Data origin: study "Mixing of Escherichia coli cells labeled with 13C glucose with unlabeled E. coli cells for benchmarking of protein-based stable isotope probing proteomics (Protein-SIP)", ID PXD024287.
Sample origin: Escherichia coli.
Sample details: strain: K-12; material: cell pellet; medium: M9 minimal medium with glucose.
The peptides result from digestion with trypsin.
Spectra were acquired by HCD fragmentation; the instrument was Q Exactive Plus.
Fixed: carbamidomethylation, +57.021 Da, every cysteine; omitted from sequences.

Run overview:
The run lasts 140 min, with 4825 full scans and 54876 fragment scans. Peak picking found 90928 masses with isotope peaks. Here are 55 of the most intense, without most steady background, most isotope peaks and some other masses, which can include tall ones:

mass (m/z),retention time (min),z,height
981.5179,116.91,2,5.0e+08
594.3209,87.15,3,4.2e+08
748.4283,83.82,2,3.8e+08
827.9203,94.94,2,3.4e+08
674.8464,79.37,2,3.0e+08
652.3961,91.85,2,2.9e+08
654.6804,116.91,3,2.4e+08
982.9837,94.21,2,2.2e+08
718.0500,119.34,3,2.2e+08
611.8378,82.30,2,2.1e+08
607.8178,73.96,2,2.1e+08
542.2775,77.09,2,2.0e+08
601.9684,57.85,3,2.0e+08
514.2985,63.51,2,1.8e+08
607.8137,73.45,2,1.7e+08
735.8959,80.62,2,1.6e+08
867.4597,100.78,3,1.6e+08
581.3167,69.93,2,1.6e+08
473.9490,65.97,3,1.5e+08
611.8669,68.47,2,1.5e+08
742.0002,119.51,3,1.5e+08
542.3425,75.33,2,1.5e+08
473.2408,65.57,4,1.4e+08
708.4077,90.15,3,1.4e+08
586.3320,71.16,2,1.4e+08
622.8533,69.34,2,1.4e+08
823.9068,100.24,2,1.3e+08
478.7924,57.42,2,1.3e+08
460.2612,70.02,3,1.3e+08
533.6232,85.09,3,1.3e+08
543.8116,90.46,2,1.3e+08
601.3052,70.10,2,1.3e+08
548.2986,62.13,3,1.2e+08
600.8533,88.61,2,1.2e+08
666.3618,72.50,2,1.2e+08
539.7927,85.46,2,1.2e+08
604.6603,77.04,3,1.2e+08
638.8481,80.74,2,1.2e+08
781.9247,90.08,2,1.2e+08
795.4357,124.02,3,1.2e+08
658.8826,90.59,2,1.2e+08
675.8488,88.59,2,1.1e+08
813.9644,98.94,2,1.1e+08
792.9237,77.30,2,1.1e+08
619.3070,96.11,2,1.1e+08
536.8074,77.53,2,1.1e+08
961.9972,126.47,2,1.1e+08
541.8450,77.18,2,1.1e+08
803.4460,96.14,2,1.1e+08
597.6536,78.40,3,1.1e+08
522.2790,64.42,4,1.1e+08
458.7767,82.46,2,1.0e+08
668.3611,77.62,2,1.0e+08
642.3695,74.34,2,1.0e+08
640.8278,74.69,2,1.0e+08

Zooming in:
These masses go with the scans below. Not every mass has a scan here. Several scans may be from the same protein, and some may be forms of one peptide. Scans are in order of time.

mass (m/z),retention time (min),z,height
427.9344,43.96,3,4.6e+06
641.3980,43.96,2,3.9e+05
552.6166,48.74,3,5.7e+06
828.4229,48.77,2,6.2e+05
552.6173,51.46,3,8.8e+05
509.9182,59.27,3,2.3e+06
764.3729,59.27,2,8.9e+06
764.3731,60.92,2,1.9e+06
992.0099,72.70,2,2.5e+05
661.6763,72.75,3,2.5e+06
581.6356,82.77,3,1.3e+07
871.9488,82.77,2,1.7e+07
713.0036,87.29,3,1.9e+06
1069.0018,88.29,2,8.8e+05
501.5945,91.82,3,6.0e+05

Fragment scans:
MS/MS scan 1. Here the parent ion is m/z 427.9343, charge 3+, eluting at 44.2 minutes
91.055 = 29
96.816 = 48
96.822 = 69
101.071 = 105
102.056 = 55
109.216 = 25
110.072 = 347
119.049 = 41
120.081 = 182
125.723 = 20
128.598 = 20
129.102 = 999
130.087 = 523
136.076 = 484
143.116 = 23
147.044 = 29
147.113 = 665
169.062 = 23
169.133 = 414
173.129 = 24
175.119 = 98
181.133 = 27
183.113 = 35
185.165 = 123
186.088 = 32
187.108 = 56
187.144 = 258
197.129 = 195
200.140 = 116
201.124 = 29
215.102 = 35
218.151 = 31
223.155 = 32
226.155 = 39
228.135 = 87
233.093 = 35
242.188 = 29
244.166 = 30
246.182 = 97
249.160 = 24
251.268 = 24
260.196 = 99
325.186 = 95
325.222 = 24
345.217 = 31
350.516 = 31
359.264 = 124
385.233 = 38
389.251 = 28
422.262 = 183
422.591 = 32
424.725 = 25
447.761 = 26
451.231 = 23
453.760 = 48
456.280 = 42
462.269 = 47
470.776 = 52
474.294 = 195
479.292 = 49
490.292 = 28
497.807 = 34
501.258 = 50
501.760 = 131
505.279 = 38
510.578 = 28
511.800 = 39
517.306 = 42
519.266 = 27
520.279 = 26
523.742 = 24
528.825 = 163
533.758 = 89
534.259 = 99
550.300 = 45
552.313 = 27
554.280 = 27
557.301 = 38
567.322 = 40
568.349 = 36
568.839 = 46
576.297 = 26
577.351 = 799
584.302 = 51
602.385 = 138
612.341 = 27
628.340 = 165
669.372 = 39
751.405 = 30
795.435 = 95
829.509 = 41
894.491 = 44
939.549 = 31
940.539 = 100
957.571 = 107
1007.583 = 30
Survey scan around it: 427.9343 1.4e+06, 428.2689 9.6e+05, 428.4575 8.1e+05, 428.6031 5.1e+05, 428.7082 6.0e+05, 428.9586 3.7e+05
First choice: KPVQNLKDVLK (firm)
From: Colicin I receptor (cirA, P17315)
Fragment ions: 101.071 = immonium Q, 129.102 = y1-H2O, 130.087 = y1-NH3, 147.113 = y1, 226.155 = b2, 242.188 = y2-H2O, 260.196 = y2, 325.186 = internal PVQ, 325.222 = b3, 359.264 = y3, 385.233 = y10^3, 422.262 = precursor-NH3^3, 453.760 = b8-NH3^2, 456.280 = y4-H2O, 462.269 = b8^2, 470.776 = y8-NH3^2, 474.294 = y4, 479.292 = y8^2, 511.800 = b9^2, 528.825 = y9^2, 550.300 = b5-NH3, 552.313 = internal PVQNL, 567.322 = b5, 568.349 = b10^2, 568.839 = y10-NH3^2, 577.351 = y10^2, 602.385 = y5, 829.509 = y7, 939.549 = y8-H2O, 940.539 = y8-NH3, 957.571 = y8

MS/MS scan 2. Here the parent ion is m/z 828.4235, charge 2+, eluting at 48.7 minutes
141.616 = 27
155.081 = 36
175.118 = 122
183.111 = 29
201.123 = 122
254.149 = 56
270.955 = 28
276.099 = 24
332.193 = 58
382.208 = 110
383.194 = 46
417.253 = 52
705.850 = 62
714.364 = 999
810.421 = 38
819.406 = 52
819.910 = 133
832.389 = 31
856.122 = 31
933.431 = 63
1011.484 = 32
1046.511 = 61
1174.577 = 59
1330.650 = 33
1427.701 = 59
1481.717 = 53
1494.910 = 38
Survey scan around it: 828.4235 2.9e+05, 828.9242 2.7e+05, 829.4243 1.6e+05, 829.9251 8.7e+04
First choice: EVPGVQLTNEGDNRK (firm)
From: Colicin I receptor (cirA, P17315)
Fragment ions: 155.081 = internal PG, 201.123 = a2, 254.149 = internal VPG, 382.208 = internal PGVQ, 383.194 = b4, 417.253 = y3, 705.850 = y13-NH3^2, 714.364 = y13^2, 819.406 = precursor-H2O^2, 819.910 = precursor-NH3^2, 832.389 = y7, 933.431 = y8, 1046.511 = y9, 1174.577 = y10, 1330.650 = y12, 1427.701 = y13

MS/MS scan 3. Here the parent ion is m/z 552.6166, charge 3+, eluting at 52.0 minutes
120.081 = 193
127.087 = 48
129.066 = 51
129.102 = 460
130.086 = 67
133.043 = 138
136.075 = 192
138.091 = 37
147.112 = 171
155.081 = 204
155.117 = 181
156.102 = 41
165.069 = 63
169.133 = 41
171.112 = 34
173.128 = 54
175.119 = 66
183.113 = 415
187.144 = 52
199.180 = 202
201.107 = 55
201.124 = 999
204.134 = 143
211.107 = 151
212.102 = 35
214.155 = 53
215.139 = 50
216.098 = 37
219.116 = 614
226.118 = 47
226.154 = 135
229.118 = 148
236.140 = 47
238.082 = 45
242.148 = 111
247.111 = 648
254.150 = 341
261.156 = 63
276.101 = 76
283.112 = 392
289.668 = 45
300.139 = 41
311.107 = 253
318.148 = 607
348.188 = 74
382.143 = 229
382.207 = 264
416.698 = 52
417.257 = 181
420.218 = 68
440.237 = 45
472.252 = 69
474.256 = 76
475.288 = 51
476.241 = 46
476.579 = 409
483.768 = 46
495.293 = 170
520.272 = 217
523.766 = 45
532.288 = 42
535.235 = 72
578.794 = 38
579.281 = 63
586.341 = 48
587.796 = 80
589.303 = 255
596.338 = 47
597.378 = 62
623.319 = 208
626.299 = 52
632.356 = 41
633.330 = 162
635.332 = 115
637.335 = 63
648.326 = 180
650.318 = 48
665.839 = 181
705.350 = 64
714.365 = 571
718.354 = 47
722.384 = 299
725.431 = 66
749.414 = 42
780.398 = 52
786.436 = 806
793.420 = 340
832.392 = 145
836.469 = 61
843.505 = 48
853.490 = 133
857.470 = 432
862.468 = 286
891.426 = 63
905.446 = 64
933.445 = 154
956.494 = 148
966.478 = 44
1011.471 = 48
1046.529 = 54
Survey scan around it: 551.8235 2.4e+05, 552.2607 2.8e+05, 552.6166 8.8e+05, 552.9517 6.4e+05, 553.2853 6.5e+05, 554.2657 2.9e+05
Same neutral mass as scan 2, at another charge, but 3 min later. Shared peaks include scan 2's y3, y7, y8, y9 and y13^2.
First choice: EVPGVQLTNEGDNRK (firm)
From: Colicin I receptor (cirA, P17315)
Fragment ions: 129.102 = y1-H2O, 130.086 = y1-NH3, 147.112 = y1, 201.124 = a2, 211.107 = b2-H2O, 229.118 = b2, 254.150 = internal VPG, 382.207 = internal PGVQ, 416.698 = y7^2, 417.257 = y3, 476.579 = y13^3, 495.293 = internal PGVQL, 523.766 = y9^2, 532.288 = y4, 578.794 = y10-H2O^2, 579.281 = y10-NH3^2, 587.796 = y10^2, 589.303 = y5, 596.338 = internal PGVQLT, 637.335 = y11^2, 665.839 = y12^2, 705.350 = y13-H2O^2, 714.365 = y13^2, 718.354 = y6, 832.392 = y7, 933.445 = y8, 1046.529 = y9

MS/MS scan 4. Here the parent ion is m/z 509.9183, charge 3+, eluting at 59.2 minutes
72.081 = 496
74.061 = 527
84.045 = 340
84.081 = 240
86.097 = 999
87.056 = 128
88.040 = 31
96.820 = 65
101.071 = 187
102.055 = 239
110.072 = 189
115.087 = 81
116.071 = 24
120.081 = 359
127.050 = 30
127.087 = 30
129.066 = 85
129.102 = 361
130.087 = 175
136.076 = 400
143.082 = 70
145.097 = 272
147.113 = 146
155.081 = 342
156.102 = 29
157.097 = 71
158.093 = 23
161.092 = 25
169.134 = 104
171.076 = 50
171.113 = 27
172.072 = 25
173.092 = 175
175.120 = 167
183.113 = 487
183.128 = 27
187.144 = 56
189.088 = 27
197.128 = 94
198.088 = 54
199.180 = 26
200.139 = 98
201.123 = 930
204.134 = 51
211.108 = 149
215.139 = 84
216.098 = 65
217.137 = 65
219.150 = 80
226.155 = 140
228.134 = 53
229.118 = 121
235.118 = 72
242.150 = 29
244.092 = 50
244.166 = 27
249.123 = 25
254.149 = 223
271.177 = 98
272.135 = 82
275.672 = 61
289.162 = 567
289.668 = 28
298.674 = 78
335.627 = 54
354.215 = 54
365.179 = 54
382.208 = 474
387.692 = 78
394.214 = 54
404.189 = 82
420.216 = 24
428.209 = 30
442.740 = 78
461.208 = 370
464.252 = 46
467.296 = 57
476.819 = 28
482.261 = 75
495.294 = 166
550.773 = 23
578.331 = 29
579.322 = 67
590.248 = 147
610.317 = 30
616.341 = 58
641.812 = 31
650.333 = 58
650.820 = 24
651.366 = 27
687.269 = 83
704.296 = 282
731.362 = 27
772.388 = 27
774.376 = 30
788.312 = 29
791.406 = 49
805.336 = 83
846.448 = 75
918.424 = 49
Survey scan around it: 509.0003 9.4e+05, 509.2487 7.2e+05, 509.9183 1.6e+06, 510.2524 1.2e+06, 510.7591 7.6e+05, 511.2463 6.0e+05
Against scan 3, this peptide measures about 128.09 Da lighter. The peaks in common include that scan's b2. Moved by the same mass: that scan's y3 to 289.162 (y2 here), y4 to 404.189 (y3 here), y5 to 461.208 (y4 here), y6 to 590.248 (y5 here), y7 to 704.296 (y6 here).
First choice: EVPGVQLTNEGDNR (firm)
From: Colicin I receptor (cirA, P17315)
Fragment ions: 72.081 = immonium V, 74.061 = immonium T, 84.045 = immonium E-H2O, 86.097 = immonium L/I, 87.056 = immonium N, 88.040 = immonium D, 101.071 = immonium Q, 102.055 = a1, 158.093 = y1-NH3, 175.120 = y1, 201.123 = a2, 211.108 = b2-H2O, 229.118 = b2, 254.149 = internal VPG, 272.135 = y2-NH3, 289.162 = y2, 365.179 = b4-H2O, 382.208 = internal PGVQ, 404.189 = y3, 461.208 = y4, 464.252 = b5-H2O, 482.261 = b5, 495.294 = internal PGVQL, 590.248 = y5, 610.317 = b6, 641.812 = y12-NH3^2, 687.269 = y6-NH3, 704.296 = y6, 788.312 = y7-NH3, 805.336 = y7, 918.424 = y8

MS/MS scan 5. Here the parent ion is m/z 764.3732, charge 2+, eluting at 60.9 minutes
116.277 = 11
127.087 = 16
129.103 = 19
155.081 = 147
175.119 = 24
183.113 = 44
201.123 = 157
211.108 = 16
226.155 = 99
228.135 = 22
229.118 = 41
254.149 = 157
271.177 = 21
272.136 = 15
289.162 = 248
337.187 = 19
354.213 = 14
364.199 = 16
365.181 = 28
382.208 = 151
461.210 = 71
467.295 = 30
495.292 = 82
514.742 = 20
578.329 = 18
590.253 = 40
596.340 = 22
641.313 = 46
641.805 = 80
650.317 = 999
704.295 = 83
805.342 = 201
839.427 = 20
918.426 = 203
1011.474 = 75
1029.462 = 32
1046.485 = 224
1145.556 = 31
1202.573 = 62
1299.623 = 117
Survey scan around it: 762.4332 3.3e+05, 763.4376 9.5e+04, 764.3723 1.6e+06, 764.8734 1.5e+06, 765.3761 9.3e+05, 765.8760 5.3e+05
The same neutral mass as scan 4, at another charge, but 2 min later. The peaks in common include that scan's b2, y1, y2, y4, y5, y6, y7 and y8.
First choice: EVPGVQLTNEGDNR (firm)
From: Colicin I receptor (cirA, P17315)
Fragment ions: 127.087 = internal PG-CO, 155.081 = internal PG, 175.119 = y1, 201.123 = a2, 211.108 = b2-H2O, 228.135 = internal VQ, 229.118 = b2, 254.149 = internal VPG, 272.136 = y2-NH3, 289.162 = y2, 365.181 = b4-H2O, 382.208 = internal PGVQ, 461.210 = y4, 495.292 = internal PGVQL, 514.742 = y9-H2O^2, 590.253 = y5, 596.340 = internal PGVQLT, 641.313 = y12-H2O^2, 641.805 = y12-NH3^2, 650.317 = y12^2, 704.295 = y6, 805.342 = y7, 918.426 = y8, 1029.462 = y9-NH3, 1046.485 = y9, 1145.556 = y10, 1202.573 = y11, 1299.623 = y12

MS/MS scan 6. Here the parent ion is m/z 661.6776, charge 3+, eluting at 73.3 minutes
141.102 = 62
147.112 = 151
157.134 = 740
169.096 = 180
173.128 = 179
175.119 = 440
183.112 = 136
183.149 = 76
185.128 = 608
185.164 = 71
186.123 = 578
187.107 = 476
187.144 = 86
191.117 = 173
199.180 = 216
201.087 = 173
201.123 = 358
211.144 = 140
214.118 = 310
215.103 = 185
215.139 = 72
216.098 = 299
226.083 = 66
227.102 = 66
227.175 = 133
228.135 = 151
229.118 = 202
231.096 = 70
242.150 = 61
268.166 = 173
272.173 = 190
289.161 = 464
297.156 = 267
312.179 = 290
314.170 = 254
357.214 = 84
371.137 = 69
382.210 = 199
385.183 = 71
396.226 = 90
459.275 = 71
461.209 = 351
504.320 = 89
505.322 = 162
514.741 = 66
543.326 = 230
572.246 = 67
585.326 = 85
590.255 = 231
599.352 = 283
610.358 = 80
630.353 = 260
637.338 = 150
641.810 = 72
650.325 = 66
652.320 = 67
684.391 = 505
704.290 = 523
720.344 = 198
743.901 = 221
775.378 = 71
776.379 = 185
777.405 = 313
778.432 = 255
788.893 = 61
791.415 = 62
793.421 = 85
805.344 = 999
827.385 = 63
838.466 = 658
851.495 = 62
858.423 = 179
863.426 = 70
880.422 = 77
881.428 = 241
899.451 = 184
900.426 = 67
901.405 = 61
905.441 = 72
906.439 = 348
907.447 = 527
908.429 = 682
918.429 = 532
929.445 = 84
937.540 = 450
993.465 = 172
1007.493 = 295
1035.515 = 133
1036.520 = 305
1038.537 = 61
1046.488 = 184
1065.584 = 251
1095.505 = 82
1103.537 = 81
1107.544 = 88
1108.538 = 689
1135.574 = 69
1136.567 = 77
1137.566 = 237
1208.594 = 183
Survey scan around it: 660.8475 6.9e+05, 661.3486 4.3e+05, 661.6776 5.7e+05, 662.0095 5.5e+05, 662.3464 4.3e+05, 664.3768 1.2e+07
Relative to scan 4, the neutral mass is about 455.28 Da heavier. Shared peaks include that scan's y1, y2, y4, y5, y6, y7 and y8. Shifted by that mass: scan 4's b2 to 684.391 (b6 here), b5 to 937.540 (b9 here), b6 to 1065.584 (b10 here).
First choice: DVLKEVPGVQLTNEGDNR (firm)
From: Colicin I receptor (cirA, P17315)
Fragment ions: 175.119 = y1, 187.107 = a2, 215.103 = b2, 289.161 = y2, 357.214 = internal KEV, 382.210 = internal PGVQ, 461.209 = y4, 514.741 = y9-H2O^2, 572.246 = y5-H2O, 585.326 = b5, 590.255 = y5, 641.810 = y12-NH3^2, 650.325 = y12^2, 684.391 = b6, 704.290 = y6, 805.344 = y7, 838.466 = b8, 900.426 = y8-H2O, 901.405 = y8-NH3, 918.429 = y8, 937.540 = b9, 1046.488 = y9, 1065.584 = b10

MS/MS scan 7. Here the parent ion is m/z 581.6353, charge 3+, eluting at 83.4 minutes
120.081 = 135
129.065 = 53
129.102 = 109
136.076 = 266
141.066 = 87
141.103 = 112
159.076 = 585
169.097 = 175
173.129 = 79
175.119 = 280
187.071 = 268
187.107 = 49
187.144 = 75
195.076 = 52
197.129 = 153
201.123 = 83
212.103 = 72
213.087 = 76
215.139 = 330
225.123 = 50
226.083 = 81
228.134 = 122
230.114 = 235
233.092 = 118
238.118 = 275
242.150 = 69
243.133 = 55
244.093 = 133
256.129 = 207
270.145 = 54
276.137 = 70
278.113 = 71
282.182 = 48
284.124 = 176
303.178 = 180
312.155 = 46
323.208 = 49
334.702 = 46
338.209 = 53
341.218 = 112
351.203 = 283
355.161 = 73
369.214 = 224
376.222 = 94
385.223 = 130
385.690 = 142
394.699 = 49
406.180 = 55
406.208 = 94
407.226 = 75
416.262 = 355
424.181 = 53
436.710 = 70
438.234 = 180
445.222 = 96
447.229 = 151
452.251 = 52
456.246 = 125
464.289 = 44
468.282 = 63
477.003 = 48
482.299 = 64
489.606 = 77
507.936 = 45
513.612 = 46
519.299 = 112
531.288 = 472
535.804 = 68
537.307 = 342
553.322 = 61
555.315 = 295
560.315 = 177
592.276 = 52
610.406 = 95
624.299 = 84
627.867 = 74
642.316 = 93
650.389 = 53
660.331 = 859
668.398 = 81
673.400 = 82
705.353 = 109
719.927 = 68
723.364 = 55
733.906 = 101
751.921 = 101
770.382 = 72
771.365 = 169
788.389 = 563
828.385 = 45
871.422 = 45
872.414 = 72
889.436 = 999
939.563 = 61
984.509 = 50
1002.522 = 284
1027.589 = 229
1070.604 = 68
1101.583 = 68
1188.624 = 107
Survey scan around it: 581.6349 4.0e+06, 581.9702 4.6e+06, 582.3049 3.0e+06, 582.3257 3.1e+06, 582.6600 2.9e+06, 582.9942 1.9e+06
First choice: DAPASISVITQEDLQR (firm)
From: Colicin I receptor (cirA, P17315)
Fragment ions: 141.103 = internal AP-CO, 159.076 = a2, 169.097 = internal AP, 173.129 = internal SI-CO, 175.119 = y1, 187.071 = b2, 187.107 = internal SV, 187.144 = internal IT-CO, 197.129 = internal IT-H2O, 201.123 = internal SI, 212.103 = internal TQ-H2O, 215.139 = internal IT, 230.114 = internal TQ, 242.150 = internal LQ, 256.129 = a3, 284.124 = b3, 303.178 = y2, 355.161 = b4, 369.214 = internal PASI, 385.690 = y6-H2O^2, 394.699 = y6^2, 416.262 = y3, 424.181 = b5-H2O, 436.710 = y7-NH3^2, 445.222 = y7^2, 456.246 = internal PASIS, 531.288 = y4, 555.315 = internal PASISV, 624.299 = b7-H2O, 642.316 = b7, 660.331 = y5, 723.364 = b8-H2O, 770.382 = y6-H2O, 771.365 = y6-NH3, 788.389 = y6, 871.422 = y7-H2O, 872.414 = y7-NH3, 889.436 = y7, 984.509 = y8-H2O, 1002.522 = y8, 1101.583 = y9, 1188.624 = y10
Further peaks fit a co-eluting peptide: EISLM(+15.99)KPGSLLINASR/3 at m/z 582.33, with 243.133 = b2, 447.229 = y4, 560.315 = y5, 673.400 = y6, 1027.589 = y10

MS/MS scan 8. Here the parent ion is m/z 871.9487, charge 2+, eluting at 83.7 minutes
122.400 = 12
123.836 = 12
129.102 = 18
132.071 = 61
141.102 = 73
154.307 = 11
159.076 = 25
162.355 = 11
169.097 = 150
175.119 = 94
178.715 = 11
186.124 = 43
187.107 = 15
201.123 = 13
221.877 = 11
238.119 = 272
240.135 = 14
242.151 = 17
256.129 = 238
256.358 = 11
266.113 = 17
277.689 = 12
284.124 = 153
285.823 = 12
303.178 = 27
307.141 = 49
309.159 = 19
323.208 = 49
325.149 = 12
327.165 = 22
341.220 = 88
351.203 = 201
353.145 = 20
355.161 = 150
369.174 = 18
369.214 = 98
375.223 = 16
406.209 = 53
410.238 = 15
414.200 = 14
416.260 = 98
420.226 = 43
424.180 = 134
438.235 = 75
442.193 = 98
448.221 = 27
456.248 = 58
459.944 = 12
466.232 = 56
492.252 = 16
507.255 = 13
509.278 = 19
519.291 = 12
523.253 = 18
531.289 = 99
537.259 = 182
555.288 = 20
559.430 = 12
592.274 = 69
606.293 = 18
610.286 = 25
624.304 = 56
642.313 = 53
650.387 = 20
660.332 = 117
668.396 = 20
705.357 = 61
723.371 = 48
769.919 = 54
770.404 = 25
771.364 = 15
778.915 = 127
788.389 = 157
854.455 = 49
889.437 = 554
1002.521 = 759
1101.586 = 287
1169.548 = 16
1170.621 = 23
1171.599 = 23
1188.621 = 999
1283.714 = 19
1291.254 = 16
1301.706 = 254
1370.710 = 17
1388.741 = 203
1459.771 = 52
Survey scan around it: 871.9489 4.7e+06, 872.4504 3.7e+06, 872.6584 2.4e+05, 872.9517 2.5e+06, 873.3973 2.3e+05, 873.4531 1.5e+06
Same neutral mass as scan 7, in a different charge state and at about the same time. The peaks in common include scan 7's y3, y4, y5, y6, y7, y8, y9 and y10.
First choice: DAPASISVITQEDLQR (firm)
From: Colicin I receptor (cirA, P17315)
Fragment ions: 141.102 = internal AP-CO, 159.076 = a2, 169.097 = internal AP, 175.119 = y1, 187.107 = internal SV, 201.123 = internal SI, 240.135 = internal APA, 242.151 = internal LQ, 256.129 = a3, 266.113 = b3-H2O, 284.124 = b3, 303.178 = y2, 327.165 = a4, 355.161 = b4, 369.214 = internal PASI, 414.200 = a5, 416.260 = y3, 424.180 = b5-H2O, 442.193 = b5, 456.248 = internal PASIS, 531.289 = y4, 537.259 = b6-H2O, 624.304 = b7-H2O, 642.313 = b7, 660.332 = y5, 723.371 = b8-H2O, 769.919 = y14-H2O^2, 770.404 = y14-NH3^2, 771.364 = y6-NH3, 778.915 = y14^2, 788.389 = y6, 854.455 = b9, 889.437 = y7, 1002.521 = y8, 1101.586 = y9, 1170.621 = y10-H2O, 1171.599 = y10-NH3, 1188.621 = y10, 1301.706 = y11, 1388.741 = y12, 1459.771 = y13

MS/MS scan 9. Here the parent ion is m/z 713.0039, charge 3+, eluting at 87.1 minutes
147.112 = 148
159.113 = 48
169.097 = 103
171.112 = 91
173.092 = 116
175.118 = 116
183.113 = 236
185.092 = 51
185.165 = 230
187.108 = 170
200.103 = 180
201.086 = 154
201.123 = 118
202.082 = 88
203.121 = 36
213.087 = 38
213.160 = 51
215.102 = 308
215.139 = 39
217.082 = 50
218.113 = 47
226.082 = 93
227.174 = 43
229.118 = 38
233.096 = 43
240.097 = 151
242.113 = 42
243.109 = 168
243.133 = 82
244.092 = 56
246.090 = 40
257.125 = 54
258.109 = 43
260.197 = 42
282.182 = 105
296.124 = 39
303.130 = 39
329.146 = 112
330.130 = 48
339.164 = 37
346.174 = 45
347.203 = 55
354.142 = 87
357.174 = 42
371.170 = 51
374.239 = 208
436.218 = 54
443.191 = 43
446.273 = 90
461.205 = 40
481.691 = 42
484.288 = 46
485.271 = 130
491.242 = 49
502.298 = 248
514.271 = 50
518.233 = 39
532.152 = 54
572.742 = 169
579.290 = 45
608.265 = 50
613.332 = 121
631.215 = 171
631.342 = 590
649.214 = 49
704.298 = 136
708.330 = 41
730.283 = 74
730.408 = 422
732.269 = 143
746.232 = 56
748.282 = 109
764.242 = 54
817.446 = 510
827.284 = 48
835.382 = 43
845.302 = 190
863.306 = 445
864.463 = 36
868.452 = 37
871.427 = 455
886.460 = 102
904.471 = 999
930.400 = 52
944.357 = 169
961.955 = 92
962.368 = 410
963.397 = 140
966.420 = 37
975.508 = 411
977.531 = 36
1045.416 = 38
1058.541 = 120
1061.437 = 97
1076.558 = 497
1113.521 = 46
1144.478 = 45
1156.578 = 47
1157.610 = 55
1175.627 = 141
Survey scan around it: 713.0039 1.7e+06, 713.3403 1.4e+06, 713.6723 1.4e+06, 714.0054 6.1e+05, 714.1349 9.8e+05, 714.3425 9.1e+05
First choice: VDDDGETMVVTASSVEQNLK (firm)
From: Colicin I receptor (cirA, P17315)
Fragment ions: 147.112 = y1, 173.092 = internal TA, 183.113 = internal VT-H2O, 187.108 = a2, 201.123 = internal VT, 215.102 = b2, 229.118 = internal VE, 233.096 = internal TM, 240.097 = internal EQ-H2O, 243.109 = internal QN, 258.109 = internal EQ, 260.197 = y2, 330.130 = b3, 339.164 = internal VEQ-H2O, 357.174 = internal VEQ, 374.239 = y3, 461.205 = internal ETMV, 484.288 = y4-H2O, 485.271 = y4-NH3, 502.298 = y4, 613.332 = y5-H2O, 631.215 = b6, 631.342 = y5, 730.408 = y6, 732.269 = b7, 817.446 = y7, 845.302 = b8-H2O, 863.306 = b8, 886.460 = y8-H2O, 904.471 = y8, 944.357 = b9-H2O, 961.955 = y18^2, 962.368 = b9, 975.508 = y9, 1058.541 = y10-H2O, 1061.437 = b10, 1076.558 = y10, 1144.478 = b11-H2O, 1157.610 = y11-H2O, 1175.627 = y11

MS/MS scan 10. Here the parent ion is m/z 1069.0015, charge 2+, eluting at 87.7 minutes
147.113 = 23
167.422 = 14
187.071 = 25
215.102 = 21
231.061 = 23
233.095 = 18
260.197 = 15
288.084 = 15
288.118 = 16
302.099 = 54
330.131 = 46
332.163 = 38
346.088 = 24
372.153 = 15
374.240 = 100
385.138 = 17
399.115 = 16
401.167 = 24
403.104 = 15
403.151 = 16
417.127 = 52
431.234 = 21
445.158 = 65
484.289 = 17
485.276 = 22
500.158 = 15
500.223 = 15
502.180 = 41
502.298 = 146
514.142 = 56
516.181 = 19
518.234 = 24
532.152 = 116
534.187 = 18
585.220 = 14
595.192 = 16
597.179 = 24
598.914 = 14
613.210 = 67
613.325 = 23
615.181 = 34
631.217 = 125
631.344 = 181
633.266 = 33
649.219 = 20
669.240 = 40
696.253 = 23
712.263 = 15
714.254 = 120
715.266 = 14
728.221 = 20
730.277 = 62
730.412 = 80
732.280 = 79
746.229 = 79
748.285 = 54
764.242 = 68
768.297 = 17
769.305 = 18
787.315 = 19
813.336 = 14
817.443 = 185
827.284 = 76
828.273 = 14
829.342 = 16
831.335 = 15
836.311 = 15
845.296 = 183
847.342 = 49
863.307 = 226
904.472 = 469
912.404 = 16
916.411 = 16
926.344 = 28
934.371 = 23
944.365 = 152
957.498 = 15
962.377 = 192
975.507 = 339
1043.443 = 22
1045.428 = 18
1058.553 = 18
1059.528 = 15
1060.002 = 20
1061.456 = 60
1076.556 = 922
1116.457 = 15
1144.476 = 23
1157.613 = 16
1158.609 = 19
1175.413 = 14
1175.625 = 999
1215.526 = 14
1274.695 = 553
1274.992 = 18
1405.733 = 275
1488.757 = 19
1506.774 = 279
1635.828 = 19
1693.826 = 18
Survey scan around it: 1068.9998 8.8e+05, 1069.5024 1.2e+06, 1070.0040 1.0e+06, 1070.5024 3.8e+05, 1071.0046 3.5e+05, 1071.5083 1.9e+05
The same neutral mass as scan 9, in a different charge state. Shared peaks include scan 9's y4, y5, y6, y7, y8, y9, y10 and y11.
First choice: VDDDGETMVVTASSVEQNLK (firm)
From: Colicin I receptor (cirA, P17315)
Fragment ions: 147.113 = y1, 187.071 = internal GE, 215.102 = b2, 231.061 = internal DD, 233.095 = internal TM, 260.197 = y2, 288.084 = internal DDG, 288.118 = internal GET, 302.099 = internal DGE, 330.131 = b3, 332.163 = internal TMV, 346.088 = internal DDD, 372.153 = internal EQN, 374.240 = y3, 417.127 = internal DDGE, 431.234 = internal TMVV, 445.158 = b4, 484.289 = y4-H2O, 485.276 = y4-NH3, 502.180 = b5, 502.298 = y4, 613.210 = b6-H2O, 613.325 = y5-H2O, 631.217 = b6, 631.344 = y5, 714.254 = b7-H2O, 730.412 = y6, 817.443 = y7, 845.296 = b8-H2O, 863.307 = b8, 904.472 = y8, 944.365 = b9-H2O, 957.498 = y9-H2O, 962.377 = b9, 975.507 = y9, 1043.443 = b10-H2O, 1058.553 = y10-H2O, 1059.528 = y10-NH3, 1060.002 = precursor-H2O^2, 1061.456 = b10, 1076.556 = y10, 1144.476 = b11-H2O, 1157.613 = y11-H2O, 1158.609 = y11-NH3, 1175.625 = y11, 1215.526 = b12-H2O, 1274.695 = y12, 1405.733 = y13, 1488.757 = y14-H2O, 1506.774 = y14, 1635.828 = y15

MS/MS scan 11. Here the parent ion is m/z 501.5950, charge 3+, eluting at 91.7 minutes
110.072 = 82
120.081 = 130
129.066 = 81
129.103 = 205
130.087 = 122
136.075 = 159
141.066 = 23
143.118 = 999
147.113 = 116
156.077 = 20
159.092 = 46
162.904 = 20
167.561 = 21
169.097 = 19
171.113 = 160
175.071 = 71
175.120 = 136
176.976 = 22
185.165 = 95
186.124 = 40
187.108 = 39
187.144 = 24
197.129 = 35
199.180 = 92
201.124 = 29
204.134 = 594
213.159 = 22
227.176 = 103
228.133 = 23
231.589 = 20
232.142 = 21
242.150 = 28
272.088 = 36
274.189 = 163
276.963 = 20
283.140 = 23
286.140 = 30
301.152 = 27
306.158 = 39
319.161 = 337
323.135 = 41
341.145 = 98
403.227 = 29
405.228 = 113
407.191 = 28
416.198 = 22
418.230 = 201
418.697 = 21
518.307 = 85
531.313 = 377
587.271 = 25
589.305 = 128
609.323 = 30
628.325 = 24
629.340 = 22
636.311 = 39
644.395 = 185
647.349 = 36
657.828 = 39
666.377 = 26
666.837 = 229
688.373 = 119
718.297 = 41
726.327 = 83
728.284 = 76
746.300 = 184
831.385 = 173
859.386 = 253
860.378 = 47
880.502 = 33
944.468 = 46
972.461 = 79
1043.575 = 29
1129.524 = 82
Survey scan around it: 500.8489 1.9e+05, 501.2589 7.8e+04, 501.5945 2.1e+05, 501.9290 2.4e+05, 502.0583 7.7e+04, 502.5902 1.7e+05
First choice: no peptide assigned

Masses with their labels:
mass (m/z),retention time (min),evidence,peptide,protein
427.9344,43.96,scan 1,KPVQNLKDVLK,cirA
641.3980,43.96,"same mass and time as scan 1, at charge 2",KPVQNLKDVLK,cirA
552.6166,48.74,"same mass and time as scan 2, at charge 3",EVPGVQLTNEGDNRK,cirA
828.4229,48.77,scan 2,EVPGVQLTNEGDNRK,cirA
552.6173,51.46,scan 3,EVPGVQLTNEGDNRK,cirA
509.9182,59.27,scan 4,EVPGVQLTNEGDNR,cirA
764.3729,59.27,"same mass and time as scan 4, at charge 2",EVPGVQLTNEGDNR,cirA
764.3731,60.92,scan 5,EVPGVQLTNEGDNR,cirA
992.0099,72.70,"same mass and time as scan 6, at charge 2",DVLKEVPGVQLTNEGDNR,cirA
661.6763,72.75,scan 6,DVLKEVPGVQLTNEGDNR,cirA
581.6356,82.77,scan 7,DAPASISVITQEDLQR,cirA
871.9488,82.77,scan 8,DAPASISVITQEDLQR,cirA
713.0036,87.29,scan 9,VDDDGETMVVTASSVEQNLK,cirA
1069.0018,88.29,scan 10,VDDDGETMVVTASSVEQNLK,cirA
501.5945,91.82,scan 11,unknown,-

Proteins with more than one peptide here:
- Scans 1, 2, 3, 4, 5, 6, 7, 8, 9 and 10: 6 peptides of Colicin I receptor (cirA, P17315). These scans cover residues 26-87 of its 663 residues.